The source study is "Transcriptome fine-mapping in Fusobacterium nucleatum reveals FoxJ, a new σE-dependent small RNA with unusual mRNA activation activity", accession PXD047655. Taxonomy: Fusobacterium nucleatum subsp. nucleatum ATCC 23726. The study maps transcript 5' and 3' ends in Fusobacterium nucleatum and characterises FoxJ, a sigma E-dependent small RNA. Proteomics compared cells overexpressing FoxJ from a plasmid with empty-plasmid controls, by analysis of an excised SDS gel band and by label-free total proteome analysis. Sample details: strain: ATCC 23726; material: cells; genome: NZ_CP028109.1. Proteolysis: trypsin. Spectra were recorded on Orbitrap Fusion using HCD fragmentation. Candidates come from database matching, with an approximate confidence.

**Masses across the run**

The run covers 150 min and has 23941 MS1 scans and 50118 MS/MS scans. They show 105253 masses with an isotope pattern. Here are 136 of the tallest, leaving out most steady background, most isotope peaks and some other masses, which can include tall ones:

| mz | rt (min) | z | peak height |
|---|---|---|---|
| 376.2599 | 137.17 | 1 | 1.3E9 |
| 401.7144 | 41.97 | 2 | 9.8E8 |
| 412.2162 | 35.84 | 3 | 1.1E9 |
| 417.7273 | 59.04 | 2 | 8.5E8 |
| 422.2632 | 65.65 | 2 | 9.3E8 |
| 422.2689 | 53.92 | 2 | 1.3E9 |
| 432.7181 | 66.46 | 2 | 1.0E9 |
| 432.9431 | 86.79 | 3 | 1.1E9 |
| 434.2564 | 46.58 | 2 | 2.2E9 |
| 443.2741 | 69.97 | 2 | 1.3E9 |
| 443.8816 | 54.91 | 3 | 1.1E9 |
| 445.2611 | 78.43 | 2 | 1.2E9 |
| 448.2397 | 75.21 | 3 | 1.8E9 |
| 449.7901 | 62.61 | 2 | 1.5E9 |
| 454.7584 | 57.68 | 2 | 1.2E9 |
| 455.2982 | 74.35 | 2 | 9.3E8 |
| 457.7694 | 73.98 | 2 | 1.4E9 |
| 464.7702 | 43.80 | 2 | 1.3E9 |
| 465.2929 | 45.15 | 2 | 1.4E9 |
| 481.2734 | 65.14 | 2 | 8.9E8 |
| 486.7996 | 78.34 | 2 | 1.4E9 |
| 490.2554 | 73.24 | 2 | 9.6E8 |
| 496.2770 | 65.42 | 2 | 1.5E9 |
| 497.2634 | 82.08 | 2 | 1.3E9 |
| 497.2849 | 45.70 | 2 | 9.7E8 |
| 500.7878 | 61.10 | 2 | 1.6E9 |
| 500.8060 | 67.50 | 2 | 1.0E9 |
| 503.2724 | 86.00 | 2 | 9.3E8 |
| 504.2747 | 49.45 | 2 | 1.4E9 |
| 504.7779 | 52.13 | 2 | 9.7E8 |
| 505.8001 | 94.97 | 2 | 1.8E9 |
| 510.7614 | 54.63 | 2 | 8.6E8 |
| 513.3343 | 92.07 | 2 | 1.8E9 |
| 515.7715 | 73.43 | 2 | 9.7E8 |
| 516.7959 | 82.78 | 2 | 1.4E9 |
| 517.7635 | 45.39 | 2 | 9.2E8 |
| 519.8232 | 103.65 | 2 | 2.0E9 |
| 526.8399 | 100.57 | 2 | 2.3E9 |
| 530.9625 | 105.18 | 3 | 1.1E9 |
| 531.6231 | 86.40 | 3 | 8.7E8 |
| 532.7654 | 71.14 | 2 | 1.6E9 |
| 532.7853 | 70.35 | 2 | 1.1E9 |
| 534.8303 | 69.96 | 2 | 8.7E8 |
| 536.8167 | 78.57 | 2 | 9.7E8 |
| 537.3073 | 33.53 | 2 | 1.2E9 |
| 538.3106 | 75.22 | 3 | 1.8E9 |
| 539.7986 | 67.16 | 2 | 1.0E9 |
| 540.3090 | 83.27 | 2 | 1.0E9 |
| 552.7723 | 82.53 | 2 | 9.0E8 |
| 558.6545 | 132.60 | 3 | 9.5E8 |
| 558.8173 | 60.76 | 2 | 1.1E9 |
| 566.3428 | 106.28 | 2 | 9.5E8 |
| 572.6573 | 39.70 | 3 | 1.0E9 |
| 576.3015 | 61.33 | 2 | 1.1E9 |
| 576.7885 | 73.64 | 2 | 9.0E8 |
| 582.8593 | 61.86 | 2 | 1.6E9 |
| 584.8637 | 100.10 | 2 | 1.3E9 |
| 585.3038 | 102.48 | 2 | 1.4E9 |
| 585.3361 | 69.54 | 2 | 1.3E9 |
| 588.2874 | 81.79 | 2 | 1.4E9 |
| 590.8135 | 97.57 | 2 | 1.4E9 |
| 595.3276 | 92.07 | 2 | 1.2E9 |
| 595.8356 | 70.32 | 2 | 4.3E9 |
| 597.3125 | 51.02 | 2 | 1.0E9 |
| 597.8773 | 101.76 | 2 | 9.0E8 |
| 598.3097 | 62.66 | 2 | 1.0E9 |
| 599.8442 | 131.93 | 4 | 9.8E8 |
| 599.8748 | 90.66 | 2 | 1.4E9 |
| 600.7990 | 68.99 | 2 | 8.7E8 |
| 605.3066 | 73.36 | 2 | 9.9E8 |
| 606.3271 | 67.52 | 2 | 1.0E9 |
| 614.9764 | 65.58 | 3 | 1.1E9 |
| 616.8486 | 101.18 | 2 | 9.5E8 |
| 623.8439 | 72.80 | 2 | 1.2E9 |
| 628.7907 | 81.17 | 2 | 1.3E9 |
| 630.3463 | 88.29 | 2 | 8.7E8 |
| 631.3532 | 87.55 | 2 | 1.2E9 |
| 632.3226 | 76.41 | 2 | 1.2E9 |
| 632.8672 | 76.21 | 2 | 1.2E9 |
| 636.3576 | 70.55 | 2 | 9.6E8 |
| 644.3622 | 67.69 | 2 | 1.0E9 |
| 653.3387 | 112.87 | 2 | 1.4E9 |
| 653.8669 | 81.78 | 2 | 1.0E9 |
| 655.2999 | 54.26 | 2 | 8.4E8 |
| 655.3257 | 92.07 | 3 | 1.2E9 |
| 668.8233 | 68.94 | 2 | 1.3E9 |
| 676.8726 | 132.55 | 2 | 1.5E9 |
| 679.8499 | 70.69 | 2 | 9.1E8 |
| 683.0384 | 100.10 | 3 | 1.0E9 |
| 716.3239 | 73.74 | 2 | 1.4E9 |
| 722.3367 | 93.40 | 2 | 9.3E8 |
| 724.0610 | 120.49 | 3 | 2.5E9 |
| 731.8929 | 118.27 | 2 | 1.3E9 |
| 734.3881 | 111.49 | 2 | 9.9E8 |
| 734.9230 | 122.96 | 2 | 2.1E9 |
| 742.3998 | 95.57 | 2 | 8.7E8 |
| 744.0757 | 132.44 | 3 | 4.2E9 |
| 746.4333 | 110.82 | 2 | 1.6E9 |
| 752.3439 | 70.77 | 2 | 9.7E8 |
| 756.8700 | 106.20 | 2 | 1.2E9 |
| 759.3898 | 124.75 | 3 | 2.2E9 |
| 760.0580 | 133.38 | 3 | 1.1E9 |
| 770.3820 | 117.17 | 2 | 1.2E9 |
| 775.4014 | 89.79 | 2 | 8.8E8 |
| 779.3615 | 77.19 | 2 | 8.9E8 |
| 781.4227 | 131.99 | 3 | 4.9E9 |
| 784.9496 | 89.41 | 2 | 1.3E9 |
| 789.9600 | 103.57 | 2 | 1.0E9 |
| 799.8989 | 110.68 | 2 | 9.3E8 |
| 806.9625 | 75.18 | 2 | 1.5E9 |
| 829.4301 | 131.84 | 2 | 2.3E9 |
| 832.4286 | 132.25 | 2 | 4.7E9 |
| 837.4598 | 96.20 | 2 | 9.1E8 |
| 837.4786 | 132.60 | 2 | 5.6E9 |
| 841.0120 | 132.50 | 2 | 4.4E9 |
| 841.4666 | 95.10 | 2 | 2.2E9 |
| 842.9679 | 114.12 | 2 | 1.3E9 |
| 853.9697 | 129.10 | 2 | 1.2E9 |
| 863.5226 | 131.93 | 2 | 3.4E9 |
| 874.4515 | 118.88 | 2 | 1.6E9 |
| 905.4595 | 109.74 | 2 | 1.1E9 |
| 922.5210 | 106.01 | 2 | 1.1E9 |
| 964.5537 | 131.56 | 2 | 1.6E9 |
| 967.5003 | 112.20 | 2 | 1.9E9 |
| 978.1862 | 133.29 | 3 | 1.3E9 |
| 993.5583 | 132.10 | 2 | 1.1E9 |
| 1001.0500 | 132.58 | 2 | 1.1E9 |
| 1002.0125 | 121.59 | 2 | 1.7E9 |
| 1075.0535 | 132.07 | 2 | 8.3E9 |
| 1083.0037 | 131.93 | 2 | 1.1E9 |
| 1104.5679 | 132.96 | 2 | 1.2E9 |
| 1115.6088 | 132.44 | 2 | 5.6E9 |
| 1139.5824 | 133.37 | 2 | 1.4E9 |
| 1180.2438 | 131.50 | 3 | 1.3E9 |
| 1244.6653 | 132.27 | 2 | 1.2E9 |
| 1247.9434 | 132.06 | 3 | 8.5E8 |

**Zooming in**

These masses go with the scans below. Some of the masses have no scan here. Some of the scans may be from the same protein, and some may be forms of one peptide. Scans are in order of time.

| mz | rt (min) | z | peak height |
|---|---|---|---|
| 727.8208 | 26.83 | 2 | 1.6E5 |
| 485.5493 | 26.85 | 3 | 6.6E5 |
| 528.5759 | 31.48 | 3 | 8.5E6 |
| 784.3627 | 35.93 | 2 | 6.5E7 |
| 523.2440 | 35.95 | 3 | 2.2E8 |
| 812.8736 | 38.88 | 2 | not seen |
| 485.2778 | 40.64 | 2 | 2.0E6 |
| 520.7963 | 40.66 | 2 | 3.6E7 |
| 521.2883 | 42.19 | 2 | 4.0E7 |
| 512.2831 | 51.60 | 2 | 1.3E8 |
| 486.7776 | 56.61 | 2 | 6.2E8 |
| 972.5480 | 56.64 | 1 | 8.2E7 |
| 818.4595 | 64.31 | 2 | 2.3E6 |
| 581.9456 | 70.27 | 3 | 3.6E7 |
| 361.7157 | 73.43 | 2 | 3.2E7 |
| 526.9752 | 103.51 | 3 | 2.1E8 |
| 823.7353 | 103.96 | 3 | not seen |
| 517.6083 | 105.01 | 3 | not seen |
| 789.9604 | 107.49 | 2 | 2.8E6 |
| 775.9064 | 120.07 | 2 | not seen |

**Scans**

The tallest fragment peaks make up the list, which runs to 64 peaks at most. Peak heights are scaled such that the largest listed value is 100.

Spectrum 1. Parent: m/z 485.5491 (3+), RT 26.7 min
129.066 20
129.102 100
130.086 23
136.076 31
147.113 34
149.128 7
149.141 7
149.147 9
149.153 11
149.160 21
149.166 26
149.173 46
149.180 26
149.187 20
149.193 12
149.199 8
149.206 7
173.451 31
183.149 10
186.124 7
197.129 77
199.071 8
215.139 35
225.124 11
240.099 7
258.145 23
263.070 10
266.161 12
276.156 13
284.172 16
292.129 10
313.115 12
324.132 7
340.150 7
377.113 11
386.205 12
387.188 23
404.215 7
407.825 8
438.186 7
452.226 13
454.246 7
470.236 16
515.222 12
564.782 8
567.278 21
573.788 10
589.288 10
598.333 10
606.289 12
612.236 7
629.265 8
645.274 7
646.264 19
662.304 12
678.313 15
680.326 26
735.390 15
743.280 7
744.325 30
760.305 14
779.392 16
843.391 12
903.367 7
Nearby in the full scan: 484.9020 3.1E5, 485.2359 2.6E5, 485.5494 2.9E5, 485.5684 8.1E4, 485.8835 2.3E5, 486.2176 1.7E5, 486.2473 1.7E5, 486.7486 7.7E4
Ion assignments: 129.102 = y1-H2O; 130.086 = y1-NH3; 136.076 = Imm-Y; 147.113 = y1; 258.145 = y2-H2O; 276.156 = y2; 386.205 = y3-H2O; 387.188 = y3-NH3; 404.215 = y3; 515.222 = int NRED; 567.278 = y4; 646.264 = b5; 662.304 = y10²⁺; 678.313 = y5-NH3; 743.280 = b6-NH3; 760.305 = b6
Rank 1: MNREDNQYQEK
Match confidence: high
Source protein: a variant or close relative of Small ribosomal subunit protein uS5 (rpsE, Q8RIH3)

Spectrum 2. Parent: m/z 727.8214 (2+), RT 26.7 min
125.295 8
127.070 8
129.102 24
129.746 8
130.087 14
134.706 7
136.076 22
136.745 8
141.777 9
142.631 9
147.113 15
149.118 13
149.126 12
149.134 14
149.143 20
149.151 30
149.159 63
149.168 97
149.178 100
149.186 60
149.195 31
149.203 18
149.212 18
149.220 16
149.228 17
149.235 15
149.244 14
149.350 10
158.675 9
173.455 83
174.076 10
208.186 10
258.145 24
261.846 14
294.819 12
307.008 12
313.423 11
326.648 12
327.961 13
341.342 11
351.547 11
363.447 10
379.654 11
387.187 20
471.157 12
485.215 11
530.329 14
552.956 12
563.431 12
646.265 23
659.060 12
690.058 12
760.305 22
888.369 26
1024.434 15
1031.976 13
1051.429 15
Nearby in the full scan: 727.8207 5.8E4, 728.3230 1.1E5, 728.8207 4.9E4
Same neutral mass as scan 1, at another charge and at about the same time. Recurring here: that scan's b5, b6 and y1.
Ion assignments: 129.102 = y1-H2O; 130.087 = y1-NH3; 136.076 = Imm-Y; 147.113 = y1; 258.145 = y2-H2O; 387.187 = y3-NH3; 646.265 = b5; 760.305 = b6; 888.369 = b7; 1051.429 = b8
Rank 1: MNREDNQYQEK
Match confidence: high
Source protein: a variant or close relative of Small ribosomal subunit protein uS5 (rpsE, Q8RIH3)

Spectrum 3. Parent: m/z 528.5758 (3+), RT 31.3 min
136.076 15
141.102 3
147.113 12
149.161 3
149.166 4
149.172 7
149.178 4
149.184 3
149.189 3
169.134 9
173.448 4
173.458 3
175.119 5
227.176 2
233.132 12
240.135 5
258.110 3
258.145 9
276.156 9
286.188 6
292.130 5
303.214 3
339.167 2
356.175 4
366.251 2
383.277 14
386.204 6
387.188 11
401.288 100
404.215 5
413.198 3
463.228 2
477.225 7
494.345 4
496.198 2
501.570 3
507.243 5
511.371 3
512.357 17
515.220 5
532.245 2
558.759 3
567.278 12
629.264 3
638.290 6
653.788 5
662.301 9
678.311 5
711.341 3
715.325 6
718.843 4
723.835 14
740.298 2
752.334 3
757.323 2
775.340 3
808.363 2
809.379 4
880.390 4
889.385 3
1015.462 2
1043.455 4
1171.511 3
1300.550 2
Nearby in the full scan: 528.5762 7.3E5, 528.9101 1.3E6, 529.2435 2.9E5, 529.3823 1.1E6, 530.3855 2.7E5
Ion assignments: 136.076 = Imm-Y; 147.113 = y1; 233.132 = a2; 258.145 = y2-H2O; 276.156 = y2; 339.167 = y5-H2O²⁺; 386.204 = y3-H2O; 387.188 = y3-NH3; 404.215 = y3; 507.243 = parent-CH4SO³⁺; 515.220 = int NRED; 567.278 = y4; 653.788 = y10-NH3²⁺; 662.301 = y10²⁺; 678.311 = y5-NH3; 711.341 = b6-CH4SO; 718.843 = y11²⁺; 775.340 = b6; 809.379 = y6; 889.385 = b7
Rank 1: M[Oxidation]LNREDNQYQEK
Match confidence: high
Source protein: Small ribosomal subunit protein uS5 (rpsE, Q8RIH3)

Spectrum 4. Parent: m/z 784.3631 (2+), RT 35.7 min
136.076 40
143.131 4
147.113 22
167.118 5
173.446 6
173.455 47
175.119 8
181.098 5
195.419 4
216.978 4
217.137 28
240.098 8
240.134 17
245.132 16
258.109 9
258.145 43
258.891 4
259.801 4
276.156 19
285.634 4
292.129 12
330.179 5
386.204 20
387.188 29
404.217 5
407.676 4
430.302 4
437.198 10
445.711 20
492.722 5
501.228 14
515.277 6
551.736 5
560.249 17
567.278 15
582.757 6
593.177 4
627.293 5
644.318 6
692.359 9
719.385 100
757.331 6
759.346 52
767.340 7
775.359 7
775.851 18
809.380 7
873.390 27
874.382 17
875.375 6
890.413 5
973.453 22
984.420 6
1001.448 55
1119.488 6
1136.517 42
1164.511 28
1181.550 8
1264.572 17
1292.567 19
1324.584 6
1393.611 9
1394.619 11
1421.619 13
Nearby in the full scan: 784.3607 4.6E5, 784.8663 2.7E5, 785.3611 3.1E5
Compared with scan 3, the neutral mass is about 15.99 Da lighter. Recurring here: that scan's y1, y2, y3, y4 and y6. Shifted by that mass: that scan's b6 to 759.346, b7 to 873.390.
Ion assignments: 136.076 = Imm-Y; 147.113 = y1; 217.137 = a2; 240.098 = int QE-H2O; 245.132 = b2; 258.109 = int QE; 258.145 = y2-H2O; 276.156 = y2; 292.129 = int QY; 386.204 = y3-H2O; 387.188 = y3-NH3; 404.217 = y3; 437.198 = b7²⁺; 501.228 = b8²⁺; 515.277 = b4; 567.278 = y4; 582.757 = b9²⁺; 627.293 = b5-NH3; 644.318 = b5; 759.346 = b6; 775.359 = parent-H2O²⁺; 775.851 = parent-NH3²⁺; 809.380 = y6; 873.390 = b7; 973.453 = a8; 984.420 = b8-NH3; 1001.448 = b8; 1136.517 = a9; 1164.511 = b9; 1264.572 = a10; 1292.567 = b10; 1393.611 = a11; 1394.619 = a11+i; 1421.619 = b11
Rank 1: MLNREDNQYQEK
Match confidence: high
Source protein: Small ribosomal subunit protein uS5 (rpsE, Q8RIH3)

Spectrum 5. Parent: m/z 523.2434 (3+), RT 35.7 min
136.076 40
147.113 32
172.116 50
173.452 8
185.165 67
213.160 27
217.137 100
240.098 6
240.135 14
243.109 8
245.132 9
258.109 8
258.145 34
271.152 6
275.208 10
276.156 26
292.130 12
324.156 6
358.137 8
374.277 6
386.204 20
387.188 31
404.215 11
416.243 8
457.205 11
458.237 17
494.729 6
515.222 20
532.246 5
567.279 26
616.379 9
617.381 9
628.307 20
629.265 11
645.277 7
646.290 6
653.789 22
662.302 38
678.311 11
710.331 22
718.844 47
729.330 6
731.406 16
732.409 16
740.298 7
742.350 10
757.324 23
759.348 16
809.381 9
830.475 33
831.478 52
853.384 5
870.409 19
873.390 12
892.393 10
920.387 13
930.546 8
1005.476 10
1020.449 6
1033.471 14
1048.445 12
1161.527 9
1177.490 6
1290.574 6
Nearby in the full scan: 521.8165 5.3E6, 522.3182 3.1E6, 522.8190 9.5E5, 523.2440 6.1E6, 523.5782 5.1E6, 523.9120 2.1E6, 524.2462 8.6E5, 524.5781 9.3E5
Same neutral mass as scan 4, in a different charge state and at about the same time. The peaks in common include that scan's b2, b6, b7, y1, y2, y3, y4 and y6.
Ion assignments: 136.076 = Imm-Y; 147.113 = y1; 217.137 = a2; 240.098 = int QE-H2O; 243.109 = int NQ; 245.132 = b2; 258.109 = int QE; 258.145 = b4²⁺; 271.152 = int NR; 276.156 = y2; 292.130 = int QY; 358.137 = int DNQ; 386.204 = y3-H2O; 387.188 = y3-NH3; 404.215 = y3; 515.222 = int NRED; 567.279 = y4; 653.789 = y10-NH3²⁺; 662.302 = y10²⁺; 678.311 = y5-NH3; 710.331 = y11-NH3²⁺; 718.844 = y11²⁺; 759.348 = b6; 809.381 = y6; 873.390 = b7
Rank 1: MLNREDNQYQEK
Match confidence: high
Source protein: Small ribosomal subunit protein uS5 (rpsE, Q8RIH3)

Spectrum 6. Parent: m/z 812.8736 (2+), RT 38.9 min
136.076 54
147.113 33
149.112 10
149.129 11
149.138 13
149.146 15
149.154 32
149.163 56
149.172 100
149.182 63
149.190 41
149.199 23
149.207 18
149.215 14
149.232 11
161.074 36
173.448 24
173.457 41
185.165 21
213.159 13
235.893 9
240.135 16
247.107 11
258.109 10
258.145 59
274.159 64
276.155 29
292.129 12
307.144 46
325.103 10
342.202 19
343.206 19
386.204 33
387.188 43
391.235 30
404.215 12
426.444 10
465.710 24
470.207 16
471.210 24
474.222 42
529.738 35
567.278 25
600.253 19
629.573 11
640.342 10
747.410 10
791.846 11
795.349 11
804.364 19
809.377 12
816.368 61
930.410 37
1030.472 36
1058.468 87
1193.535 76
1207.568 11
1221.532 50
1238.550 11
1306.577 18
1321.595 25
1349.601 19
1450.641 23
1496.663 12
Compared with scan 4, this peptide measures about 57.02 Da heavier. The peaks in common include that scan's y1, y2, y3, y4 and y6. Shifted by that mass, divided by the ion's charge: scan 4's b6 to 816.368, b7 to 930.410, b7²⁺ to 465.710, b8 to 1058.468, b8²⁺ to 529.738.
Ion assignments: 136.076 = Imm-Y; 147.113 = y1; 161.074 = a1; 258.109 = int QE; 258.145 = y2-H2O; 274.159 = a2; 276.155 = y2; 292.129 = int QY; 386.204 = y3-H2O; 387.188 = y3-NH3; 404.215 = y3; 465.710 = b7²⁺; 529.738 = b8²⁺; 567.278 = y4; 804.364 = parent-NH3²⁺; 809.377 = y6; 816.368 = b6; 930.410 = b7; 1030.472 = a8; 1058.468 = b8; 1193.535 = a9; 1221.532 = b9; 1306.577 = y10-NH3; 1321.595 = a10; 1349.601 = b10
Rank 1: [Carbamidomethyl]-MLNREDNQYQEK
Match confidence: medium
Source protein: Small ribosomal subunit protein uS5 (rpsE, Q8RIH3), if the peptide is right

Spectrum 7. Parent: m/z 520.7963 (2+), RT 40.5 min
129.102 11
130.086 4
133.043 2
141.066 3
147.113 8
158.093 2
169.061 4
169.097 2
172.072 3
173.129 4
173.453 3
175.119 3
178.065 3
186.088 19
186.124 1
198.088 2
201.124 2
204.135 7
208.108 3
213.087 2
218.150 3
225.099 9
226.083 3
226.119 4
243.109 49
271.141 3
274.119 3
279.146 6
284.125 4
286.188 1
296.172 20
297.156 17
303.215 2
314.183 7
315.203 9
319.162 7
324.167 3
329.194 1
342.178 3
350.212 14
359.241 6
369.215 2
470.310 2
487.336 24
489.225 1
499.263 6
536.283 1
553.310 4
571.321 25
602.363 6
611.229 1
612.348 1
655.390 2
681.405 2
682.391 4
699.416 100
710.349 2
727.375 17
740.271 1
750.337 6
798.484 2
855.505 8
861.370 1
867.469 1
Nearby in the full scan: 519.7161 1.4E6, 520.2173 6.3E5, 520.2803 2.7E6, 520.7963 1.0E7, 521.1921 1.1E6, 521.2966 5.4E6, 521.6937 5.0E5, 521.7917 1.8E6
Ion assignments: 129.102 = y1-H2O; 130.086 = y1-NH3; 147.113 = y1; 158.093 = a2; 169.061 = b2-NH3; 172.072 = int NG; 186.088 = b2; 213.087 = int PD; 225.099 = b3-H2O; 226.083 = b3-NH3; 243.109 = b3; 271.141 = int NGV; 284.125 = int PDA; 286.188 = y2-NH3; 303.215 = y2; 314.183 = a4; 324.167 = b4-H2O; 342.178 = b4; 350.212 = y6²⁺; 470.310 = y4-NH3; 487.336 = y4; 553.310 = int PDAIR; 602.363 = y5; 681.405 = y6-H2O; 682.391 = y6-NH3; 699.416 = y6; 798.484 = y7; 855.505 = y8
Rank 1: ANGVPDAIRK
Match confidence: high
Source protein: Small ribosomal subunit protein uS5 (rpsE, Q8RIH3)

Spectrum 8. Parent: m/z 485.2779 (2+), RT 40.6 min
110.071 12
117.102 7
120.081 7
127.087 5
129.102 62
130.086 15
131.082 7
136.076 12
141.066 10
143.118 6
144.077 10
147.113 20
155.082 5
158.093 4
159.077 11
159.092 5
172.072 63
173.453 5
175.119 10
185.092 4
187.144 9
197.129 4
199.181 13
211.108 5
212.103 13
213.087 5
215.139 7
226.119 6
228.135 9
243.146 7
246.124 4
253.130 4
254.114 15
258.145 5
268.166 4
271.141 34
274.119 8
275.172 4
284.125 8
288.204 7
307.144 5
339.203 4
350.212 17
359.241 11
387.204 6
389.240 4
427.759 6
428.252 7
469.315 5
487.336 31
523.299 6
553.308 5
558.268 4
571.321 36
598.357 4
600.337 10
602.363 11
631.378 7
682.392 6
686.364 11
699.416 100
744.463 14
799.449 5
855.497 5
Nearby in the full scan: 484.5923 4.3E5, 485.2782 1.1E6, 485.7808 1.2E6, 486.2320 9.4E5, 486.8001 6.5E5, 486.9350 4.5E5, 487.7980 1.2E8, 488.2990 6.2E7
Relative to scan 7, the neutral mass is about 71.04 Da lighter. The two peak together, so the shorter may have broken off the longer in the ion source. Shared peaks include scan 7's y1, y4, y5, y6 and y6²⁺. Moved by the same mass: scan 7's b3 to 172.072 (b2 here), b4 to 271.141 (b3 here).
Ion assignments: 129.102 = y1-H2O; 130.086 = y1-NH3; 144.077 = a2; 147.113 = y1; 172.072 = b2; 185.092 = int PD-CO; 197.129 = int VP; 213.087 = int PD; 243.146 = a3; 253.130 = b3-H2O; 254.114 = b3-NH3; 271.141 = b3; 284.125 = int PDA; 350.212 = y6²⁺; 487.336 = y4; 553.308 = int PDAIR; 602.363 = y5; 682.392 = y6-NH3; 699.416 = y6
Rank 1: NGVPDAIRK
Match confidence: high
Source protein: Small ribosomal subunit protein uS5 (rpsE, Q8RIH3)

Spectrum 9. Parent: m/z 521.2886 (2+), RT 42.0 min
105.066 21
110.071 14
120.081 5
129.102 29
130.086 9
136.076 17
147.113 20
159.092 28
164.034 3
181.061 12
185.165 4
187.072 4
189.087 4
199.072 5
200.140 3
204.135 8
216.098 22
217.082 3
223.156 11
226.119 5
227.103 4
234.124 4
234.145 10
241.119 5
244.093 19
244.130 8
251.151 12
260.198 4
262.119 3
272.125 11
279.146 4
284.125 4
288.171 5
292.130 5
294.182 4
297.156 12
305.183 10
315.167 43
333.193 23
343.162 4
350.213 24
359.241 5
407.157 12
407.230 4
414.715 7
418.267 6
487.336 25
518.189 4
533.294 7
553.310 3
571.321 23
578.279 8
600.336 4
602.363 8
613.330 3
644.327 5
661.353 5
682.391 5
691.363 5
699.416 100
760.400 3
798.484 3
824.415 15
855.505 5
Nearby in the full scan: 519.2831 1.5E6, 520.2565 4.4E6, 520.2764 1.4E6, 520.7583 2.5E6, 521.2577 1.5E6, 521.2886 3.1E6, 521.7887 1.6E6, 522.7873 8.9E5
Against scan 7, the neutral mass is about 0.98 Da heavier. Recurring here: that scan's y1, y4, y5, y6, y6²⁺, y7 and y8. Moved by the same mass: that scan's b2 to 187.072, b3 to 244.093, b4 to 343.162.
Ion assignments: 129.102 = y1-H2O; 130.086 = y1-NH3; 147.113 = y1; 187.072 = b2; 216.098 = a3; 244.093 = b3; 272.125 = int N[Deamidated]GV; 284.125 = int PDA; 315.167 = a4; 343.162 = b4; 350.213 = y6²⁺; 487.336 = y4; 553.310 = int PDAIR; 602.363 = y5; 682.391 = y6-NH3; 699.416 = y6; 798.484 = y7; 855.505 = y8
Rank 1: AN[Deamidated]GVPDAIRK
Match confidence: high
Source protein: Small ribosomal subunit protein uS5 (rpsE, Q8RIH3)

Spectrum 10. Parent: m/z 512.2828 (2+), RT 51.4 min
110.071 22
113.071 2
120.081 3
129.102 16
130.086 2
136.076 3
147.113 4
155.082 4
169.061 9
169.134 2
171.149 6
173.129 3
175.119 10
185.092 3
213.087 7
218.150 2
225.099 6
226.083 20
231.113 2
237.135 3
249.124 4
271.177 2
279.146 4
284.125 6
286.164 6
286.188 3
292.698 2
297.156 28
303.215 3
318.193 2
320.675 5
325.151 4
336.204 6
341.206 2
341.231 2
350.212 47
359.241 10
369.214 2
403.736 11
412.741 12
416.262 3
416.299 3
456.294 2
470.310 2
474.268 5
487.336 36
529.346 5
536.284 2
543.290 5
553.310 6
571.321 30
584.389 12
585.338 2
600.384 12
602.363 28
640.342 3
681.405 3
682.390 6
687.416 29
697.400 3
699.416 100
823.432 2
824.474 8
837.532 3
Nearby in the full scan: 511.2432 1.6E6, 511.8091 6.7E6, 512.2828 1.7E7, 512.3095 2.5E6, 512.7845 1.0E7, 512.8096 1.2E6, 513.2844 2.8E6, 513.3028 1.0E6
Relative to scan 7, this peptide measures about 17.03 Da lighter. Recurring here: that scan's y1, y2, y4, y5, y6 and y6²⁺. Shifted by that mass: that scan's b2 to 169.061, b3 to 226.083, b4 to 325.151.
Ion assignments: 129.102 = y1-H2O; 130.086 = y1-NH3; 147.113 = y1; 169.061 = b2; 185.092 = int PD-CO; 213.087 = int PD; 226.083 = b3; 284.125 = int PDA; 286.188 = y2-NH3; 297.156 = a4; 303.215 = y2; 325.151 = b4; 341.206 = y6-H2O²⁺; 341.231 = int AIR; 350.212 = y6²⁺; 416.299 = y3; 470.310 = y4-NH3; 487.336 = y4; 553.310 = int PDAIR; 585.338 = y5-NH3; 602.363 = y5; 681.405 = y6-H2O; 682.390 = y6-NH3; 699.416 = y6
Rank 1: AN[Ammonia-loss]GVPDAIRK
Match confidence: medium
Source protein: Small ribosomal subunit protein uS5 (rpsE, Q8RIH3), if the peptide is right

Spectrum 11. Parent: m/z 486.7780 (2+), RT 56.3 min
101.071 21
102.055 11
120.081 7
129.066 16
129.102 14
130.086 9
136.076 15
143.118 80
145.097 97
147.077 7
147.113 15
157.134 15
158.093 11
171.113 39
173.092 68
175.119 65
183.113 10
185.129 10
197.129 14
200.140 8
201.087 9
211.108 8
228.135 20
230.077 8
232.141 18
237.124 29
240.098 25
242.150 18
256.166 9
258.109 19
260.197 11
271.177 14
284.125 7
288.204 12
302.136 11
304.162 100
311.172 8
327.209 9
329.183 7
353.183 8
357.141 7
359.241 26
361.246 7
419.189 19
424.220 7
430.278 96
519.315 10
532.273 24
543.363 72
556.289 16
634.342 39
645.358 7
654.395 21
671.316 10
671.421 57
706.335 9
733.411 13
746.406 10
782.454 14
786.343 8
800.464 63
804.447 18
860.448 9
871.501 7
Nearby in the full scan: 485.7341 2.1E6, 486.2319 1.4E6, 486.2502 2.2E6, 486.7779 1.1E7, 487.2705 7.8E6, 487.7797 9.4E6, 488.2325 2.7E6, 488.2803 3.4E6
Ion assignments: 101.071 = Imm-Q; 102.055 = Imm-E; 145.097 = a2; 157.134 = int IA-CO; 158.093 = y1-NH3; 173.092 = b2; 175.119 = y1; 185.129 = int IA; 201.087 = int AE; 240.098 = int EQ-H2O; 242.150 = int QI; 256.166 = int IAA; 258.109 = int EQ; 271.177 = y2-NH3; 284.125 = b3-H2O; 288.204 = y2; 302.136 = b3; 359.241 = y3; 430.278 = y4; 543.363 = y5; 654.395 = y6-NH3; 671.421 = y6; 782.454 = y7-H2O; 800.464 = y7; 871.501 = y8
Rank 1: TAEQIAALR
Match confidence: high
Source protein: Small ribosomal subunit protein uS5 (rpsE, Q8RIH3)

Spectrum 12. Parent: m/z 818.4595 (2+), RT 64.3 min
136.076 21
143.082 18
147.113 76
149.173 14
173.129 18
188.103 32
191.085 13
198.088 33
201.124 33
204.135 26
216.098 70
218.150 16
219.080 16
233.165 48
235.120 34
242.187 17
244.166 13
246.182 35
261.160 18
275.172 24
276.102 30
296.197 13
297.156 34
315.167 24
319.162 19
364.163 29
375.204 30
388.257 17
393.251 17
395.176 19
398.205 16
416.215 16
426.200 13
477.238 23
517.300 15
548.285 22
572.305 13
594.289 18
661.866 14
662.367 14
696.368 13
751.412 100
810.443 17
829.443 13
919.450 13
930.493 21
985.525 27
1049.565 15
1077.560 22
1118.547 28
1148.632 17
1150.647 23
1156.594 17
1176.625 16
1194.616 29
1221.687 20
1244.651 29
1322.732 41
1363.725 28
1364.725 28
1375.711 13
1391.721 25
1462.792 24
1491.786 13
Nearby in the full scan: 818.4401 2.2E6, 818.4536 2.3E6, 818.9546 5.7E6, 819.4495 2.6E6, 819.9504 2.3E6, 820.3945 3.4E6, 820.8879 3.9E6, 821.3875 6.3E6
Ion assignments: 147.113 = y1; 173.129 = a2; 201.124 = b2; 204.135 = y2; 275.172 = y3; 296.197 = b3-H2O; 364.163 = int PHE; 388.257 = y4; 517.300 = y5; 548.285 = int PHEIA; 751.412 = y7; 1194.616 = y11
Rank 1: ISLKN[Deamidated]NTIPHEIAGK
Match confidence: low
Not ruled out: ISLKNN[Deamidated]TIPHEIAGK - low
Source protein: Small ribosomal subunit protein uS5 (rpsE, Q8RIH3)

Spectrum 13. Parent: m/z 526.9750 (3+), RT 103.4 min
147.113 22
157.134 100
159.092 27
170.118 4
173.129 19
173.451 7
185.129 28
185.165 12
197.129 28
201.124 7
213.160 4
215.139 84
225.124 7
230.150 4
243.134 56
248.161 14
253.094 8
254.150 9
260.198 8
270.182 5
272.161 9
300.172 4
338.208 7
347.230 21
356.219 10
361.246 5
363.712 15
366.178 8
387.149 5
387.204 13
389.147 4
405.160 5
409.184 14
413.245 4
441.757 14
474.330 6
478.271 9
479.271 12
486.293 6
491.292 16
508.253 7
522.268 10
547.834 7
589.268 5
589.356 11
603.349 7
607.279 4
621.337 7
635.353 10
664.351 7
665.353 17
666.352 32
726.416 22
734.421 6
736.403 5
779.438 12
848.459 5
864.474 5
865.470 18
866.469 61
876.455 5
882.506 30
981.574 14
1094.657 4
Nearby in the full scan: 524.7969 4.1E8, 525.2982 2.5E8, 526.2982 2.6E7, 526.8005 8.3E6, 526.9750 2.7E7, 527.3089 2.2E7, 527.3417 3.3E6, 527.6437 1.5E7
Ion assignments: 147.113 = y1; 215.139 = a2; 225.124 = b2-H2O; 230.150 = y2-H2O; 243.134 = b2; 248.161 = y2; 270.182 = int LVG; 338.208 = b3-H2O; 356.219 = b3; 361.246 = y3; 363.712 = y6²⁺; 366.178 = int HDI; 409.184 = int GVHD; 413.245 = y7²⁺; 441.757 = y8²⁺; 474.330 = y4; 491.292 = y9²⁺; 547.834 = y10²⁺; 589.356 = y5; 603.349 = y11-H2O²⁺; 726.416 = y6; 882.506 = y8; 981.574 = y9; 1094.657 = y10
Rank 1: EILELVGVHDILTK
Match confidence: high
Source protein: Small ribosomal subunit protein uS5 (rpsE, Q8RIH3)

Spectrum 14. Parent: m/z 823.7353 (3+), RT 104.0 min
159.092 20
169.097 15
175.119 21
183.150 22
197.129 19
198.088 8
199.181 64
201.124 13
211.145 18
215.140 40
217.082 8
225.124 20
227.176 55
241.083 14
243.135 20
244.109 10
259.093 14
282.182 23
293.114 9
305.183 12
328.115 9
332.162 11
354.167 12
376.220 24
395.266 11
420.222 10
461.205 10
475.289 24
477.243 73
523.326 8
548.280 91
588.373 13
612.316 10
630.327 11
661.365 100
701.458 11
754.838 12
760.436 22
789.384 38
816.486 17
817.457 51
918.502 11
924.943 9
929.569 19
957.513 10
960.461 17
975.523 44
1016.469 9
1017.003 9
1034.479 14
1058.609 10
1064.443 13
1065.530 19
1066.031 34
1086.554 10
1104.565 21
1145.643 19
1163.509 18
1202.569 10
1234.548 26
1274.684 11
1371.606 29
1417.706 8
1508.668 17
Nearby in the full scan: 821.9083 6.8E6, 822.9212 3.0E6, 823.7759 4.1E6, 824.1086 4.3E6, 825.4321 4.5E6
Ion assignments: 159.092 = Imm-W; 169.097 = int AP; 175.119 = y1; 197.129 = int TL-H2O; 215.140 = int TL; 244.109 = b2; 293.114 = int YE; 332.162 = int PAY; 420.222 = y4; 461.205 = int PAYE; 477.243 = y5; 548.280 = y6; 612.316 = b6-H2O; 630.327 = b6; 661.365 = y7; 760.436 = y8; 817.457 = y9; 918.502 = y10; 957.513 = y11-H2O; 975.523 = y11; 1016.469 = b9-H2O; 1034.479 = b9; 1086.554 = y12-H2O; 1104.565 = y12; 1202.569 = b11; 1417.706 = y15-H2O
Rank 1: WGATTLWM[Oxidation]APAYEGTGVIAGSASR
Match confidence: high
Source protein: Small ribosomal subunit protein uS5 (rpsE, Q8RIH3)

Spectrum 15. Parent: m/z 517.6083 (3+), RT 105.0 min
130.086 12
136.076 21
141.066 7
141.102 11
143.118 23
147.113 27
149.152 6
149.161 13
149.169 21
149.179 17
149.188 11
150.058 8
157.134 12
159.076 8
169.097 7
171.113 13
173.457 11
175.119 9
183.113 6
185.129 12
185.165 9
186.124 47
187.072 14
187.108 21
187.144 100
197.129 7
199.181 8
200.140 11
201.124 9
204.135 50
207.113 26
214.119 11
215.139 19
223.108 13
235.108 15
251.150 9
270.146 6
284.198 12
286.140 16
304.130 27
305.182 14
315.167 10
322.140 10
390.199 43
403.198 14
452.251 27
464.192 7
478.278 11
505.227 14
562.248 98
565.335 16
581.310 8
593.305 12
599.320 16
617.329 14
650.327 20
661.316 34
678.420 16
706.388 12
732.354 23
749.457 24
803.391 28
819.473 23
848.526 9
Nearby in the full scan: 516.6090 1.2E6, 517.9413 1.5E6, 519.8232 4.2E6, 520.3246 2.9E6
Ion assignments: 130.086 = y1-NH3; 143.118 = int AV-CO; 147.113 = y1; 157.134 = int LA-CO; 159.076 = int GE-CO; 171.113 = int AV; 183.113 = int IS-H2O; 185.129 = int LA; 186.124 = y2-H2O; 187.072 = int GE; 187.108 = y2-NH3; 187.144 = a2; 197.129 = b2-H2O; 201.124 = int IS; 204.135 = y2; 207.113 = int SF-CO; 215.139 = b2; 235.108 = int SF; 284.198 = int VLA; 304.130 = int SFS-H2O; 315.167 = y3-H2O; 322.140 = int SFS; 390.199 = y4; 505.227 = y5; 562.248 = y6; 617.329 = b6-H2O; 661.316 = y7; 732.354 = y8; 803.391 = y9
Rank 1: TISFSVLAAVGDGEGK
Match confidence: high
Source protein: Small ribosomal subunit protein uS5 (rpsE, Q8RIH3)

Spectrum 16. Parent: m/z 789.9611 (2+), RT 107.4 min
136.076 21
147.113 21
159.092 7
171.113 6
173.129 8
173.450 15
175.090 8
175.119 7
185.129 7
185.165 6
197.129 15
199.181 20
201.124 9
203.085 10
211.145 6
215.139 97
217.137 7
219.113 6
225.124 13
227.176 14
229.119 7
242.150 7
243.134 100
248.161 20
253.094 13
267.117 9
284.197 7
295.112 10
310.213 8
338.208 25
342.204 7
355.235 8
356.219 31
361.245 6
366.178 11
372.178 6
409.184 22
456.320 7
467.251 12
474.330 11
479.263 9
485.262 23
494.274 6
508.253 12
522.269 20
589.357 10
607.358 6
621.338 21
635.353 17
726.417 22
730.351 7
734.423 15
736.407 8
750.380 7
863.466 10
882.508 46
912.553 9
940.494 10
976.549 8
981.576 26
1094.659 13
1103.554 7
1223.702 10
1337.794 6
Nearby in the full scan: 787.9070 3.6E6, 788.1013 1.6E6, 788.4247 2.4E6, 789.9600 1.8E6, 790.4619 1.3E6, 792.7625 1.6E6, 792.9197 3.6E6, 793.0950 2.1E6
Same neutral mass as scan 13, at another charge, but 4 min later. The peaks in common include scan 13's y2, y3, y4, y5, y6, y8, y9 and y10.
Ion assignments: 147.113 = y1; 199.181 = int IL-CO; 201.124 = int DI-CO; 215.139 = a2; 225.124 = b2-H2O; 227.176 = int IL; 229.119 = int DI; 243.134 = b2; 248.161 = y2; 253.094 = int HD; 338.208 = b3-H2O; 342.204 = int ELV; 356.219 = b3; 361.245 = y3; 366.178 = int HDI; 409.184 = int GVHD; 456.320 = y4-H2O; 467.251 = b4-H2O; 474.330 = y4; 479.263 = int HDIL; 485.262 = b4; 589.357 = y5; 726.417 = y6; 882.508 = y8; 981.576 = y9; 1094.659 = y10; 1223.702 = y11
Rank 1: EILELVGVHDILTK
Match confidence: high
Source protein: Small ribosomal subunit protein uS5 (rpsE, Q8RIH3)

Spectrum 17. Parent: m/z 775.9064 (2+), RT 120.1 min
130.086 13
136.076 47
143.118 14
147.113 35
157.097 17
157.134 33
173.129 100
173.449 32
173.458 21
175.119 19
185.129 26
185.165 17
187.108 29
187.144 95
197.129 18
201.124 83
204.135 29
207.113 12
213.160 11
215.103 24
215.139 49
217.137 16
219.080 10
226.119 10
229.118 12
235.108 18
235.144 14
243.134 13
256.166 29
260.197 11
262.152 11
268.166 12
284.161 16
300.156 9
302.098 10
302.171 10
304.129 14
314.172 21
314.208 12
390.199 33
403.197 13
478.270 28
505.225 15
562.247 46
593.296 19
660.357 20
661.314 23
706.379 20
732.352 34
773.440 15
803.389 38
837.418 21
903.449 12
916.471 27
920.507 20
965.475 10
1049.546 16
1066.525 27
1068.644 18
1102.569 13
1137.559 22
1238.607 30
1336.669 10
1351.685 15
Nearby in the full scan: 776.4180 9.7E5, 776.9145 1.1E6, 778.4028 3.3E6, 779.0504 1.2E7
Same neutral mass as scan 15, at another charge, but 15 min later. Shared peaks include scan 15's y1, y2, y4, y5, y6, y7, y8 and y9.
Ion assignments: 130.086 = y1-NH3; 147.113 = y1; 187.108 = y2-NH3; 187.144 = a2; 197.129 = b2-H2O; 204.135 = y2; 215.139 = b2; 256.166 = int LAA; 284.161 = b3-H2O; 302.098 = int DGE; 302.171 = b3; 390.199 = y4; 505.225 = y5; 562.247 = y6; 661.314 = y7; 732.352 = y8; 803.389 = y9; 916.471 = y10; 1102.569 = y12; 1336.669 = y14
Rank 1: TISFSVLAAVGDGEGK
Match confidence: high
Source protein: Small ribosomal subunit protein uS5 (rpsE, Q8RIH3)

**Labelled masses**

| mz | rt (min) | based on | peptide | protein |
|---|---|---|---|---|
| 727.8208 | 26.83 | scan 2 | MNREDNQYQEK | a variant or close relative of rpsE |
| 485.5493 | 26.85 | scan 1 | MNREDNQYQEK | a variant or close relative of rpsE |
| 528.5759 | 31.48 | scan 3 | M[Oxidation]LNREDNQYQEK | rpsE |
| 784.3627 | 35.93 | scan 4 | MLNREDNQYQEK | rpsE |
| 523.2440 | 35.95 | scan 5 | MLNREDNQYQEK | rpsE |
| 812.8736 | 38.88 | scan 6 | [Carbamidomethyl]-MLNREDNQYQEK (uncertain) | rpsE, if the peptide is right |
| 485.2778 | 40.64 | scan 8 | NGVPDAIRK | rpsE |
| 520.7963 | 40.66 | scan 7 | ANGVPDAIRK | rpsE |
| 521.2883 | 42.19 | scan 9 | AN[Deamidated]GVPDAIRK | rpsE |
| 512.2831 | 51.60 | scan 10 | AN[Ammonia-loss]GVPDAIRK (uncertain) | rpsE, if the peptide is right |
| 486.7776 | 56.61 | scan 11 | TAEQIAALR | rpsE |
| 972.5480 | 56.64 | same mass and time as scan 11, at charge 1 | TAEQIAALR | rpsE |
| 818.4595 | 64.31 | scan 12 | ISLKN[Deamidated]NTIPHEIAGK (site uncertain) | rpsE |
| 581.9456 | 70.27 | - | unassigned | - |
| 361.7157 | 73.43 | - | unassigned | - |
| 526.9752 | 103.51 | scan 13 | EILELVGVHDILTK | rpsE |
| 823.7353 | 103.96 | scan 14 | WGATTLWM[Oxidation]APAYEGTGVIAGSASR | rpsE |
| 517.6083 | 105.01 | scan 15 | TISFSVLAAVGDGEGK | rpsE |
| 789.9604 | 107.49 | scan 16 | EILELVGVHDILTK | rpsE |
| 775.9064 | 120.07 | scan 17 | TISFSVLAAVGDGEGK | rpsE |

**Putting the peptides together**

- Scans 1, 2, 3, 4, 5, 7, 8, 9, 11, 12, 13, 14, 15, 16 and 17: 9 peptides of Small ribosomal subunit protein uS5 (rpsE, Q8RIH3) or of its close relatives. Scans 6 and 10 may belong here too.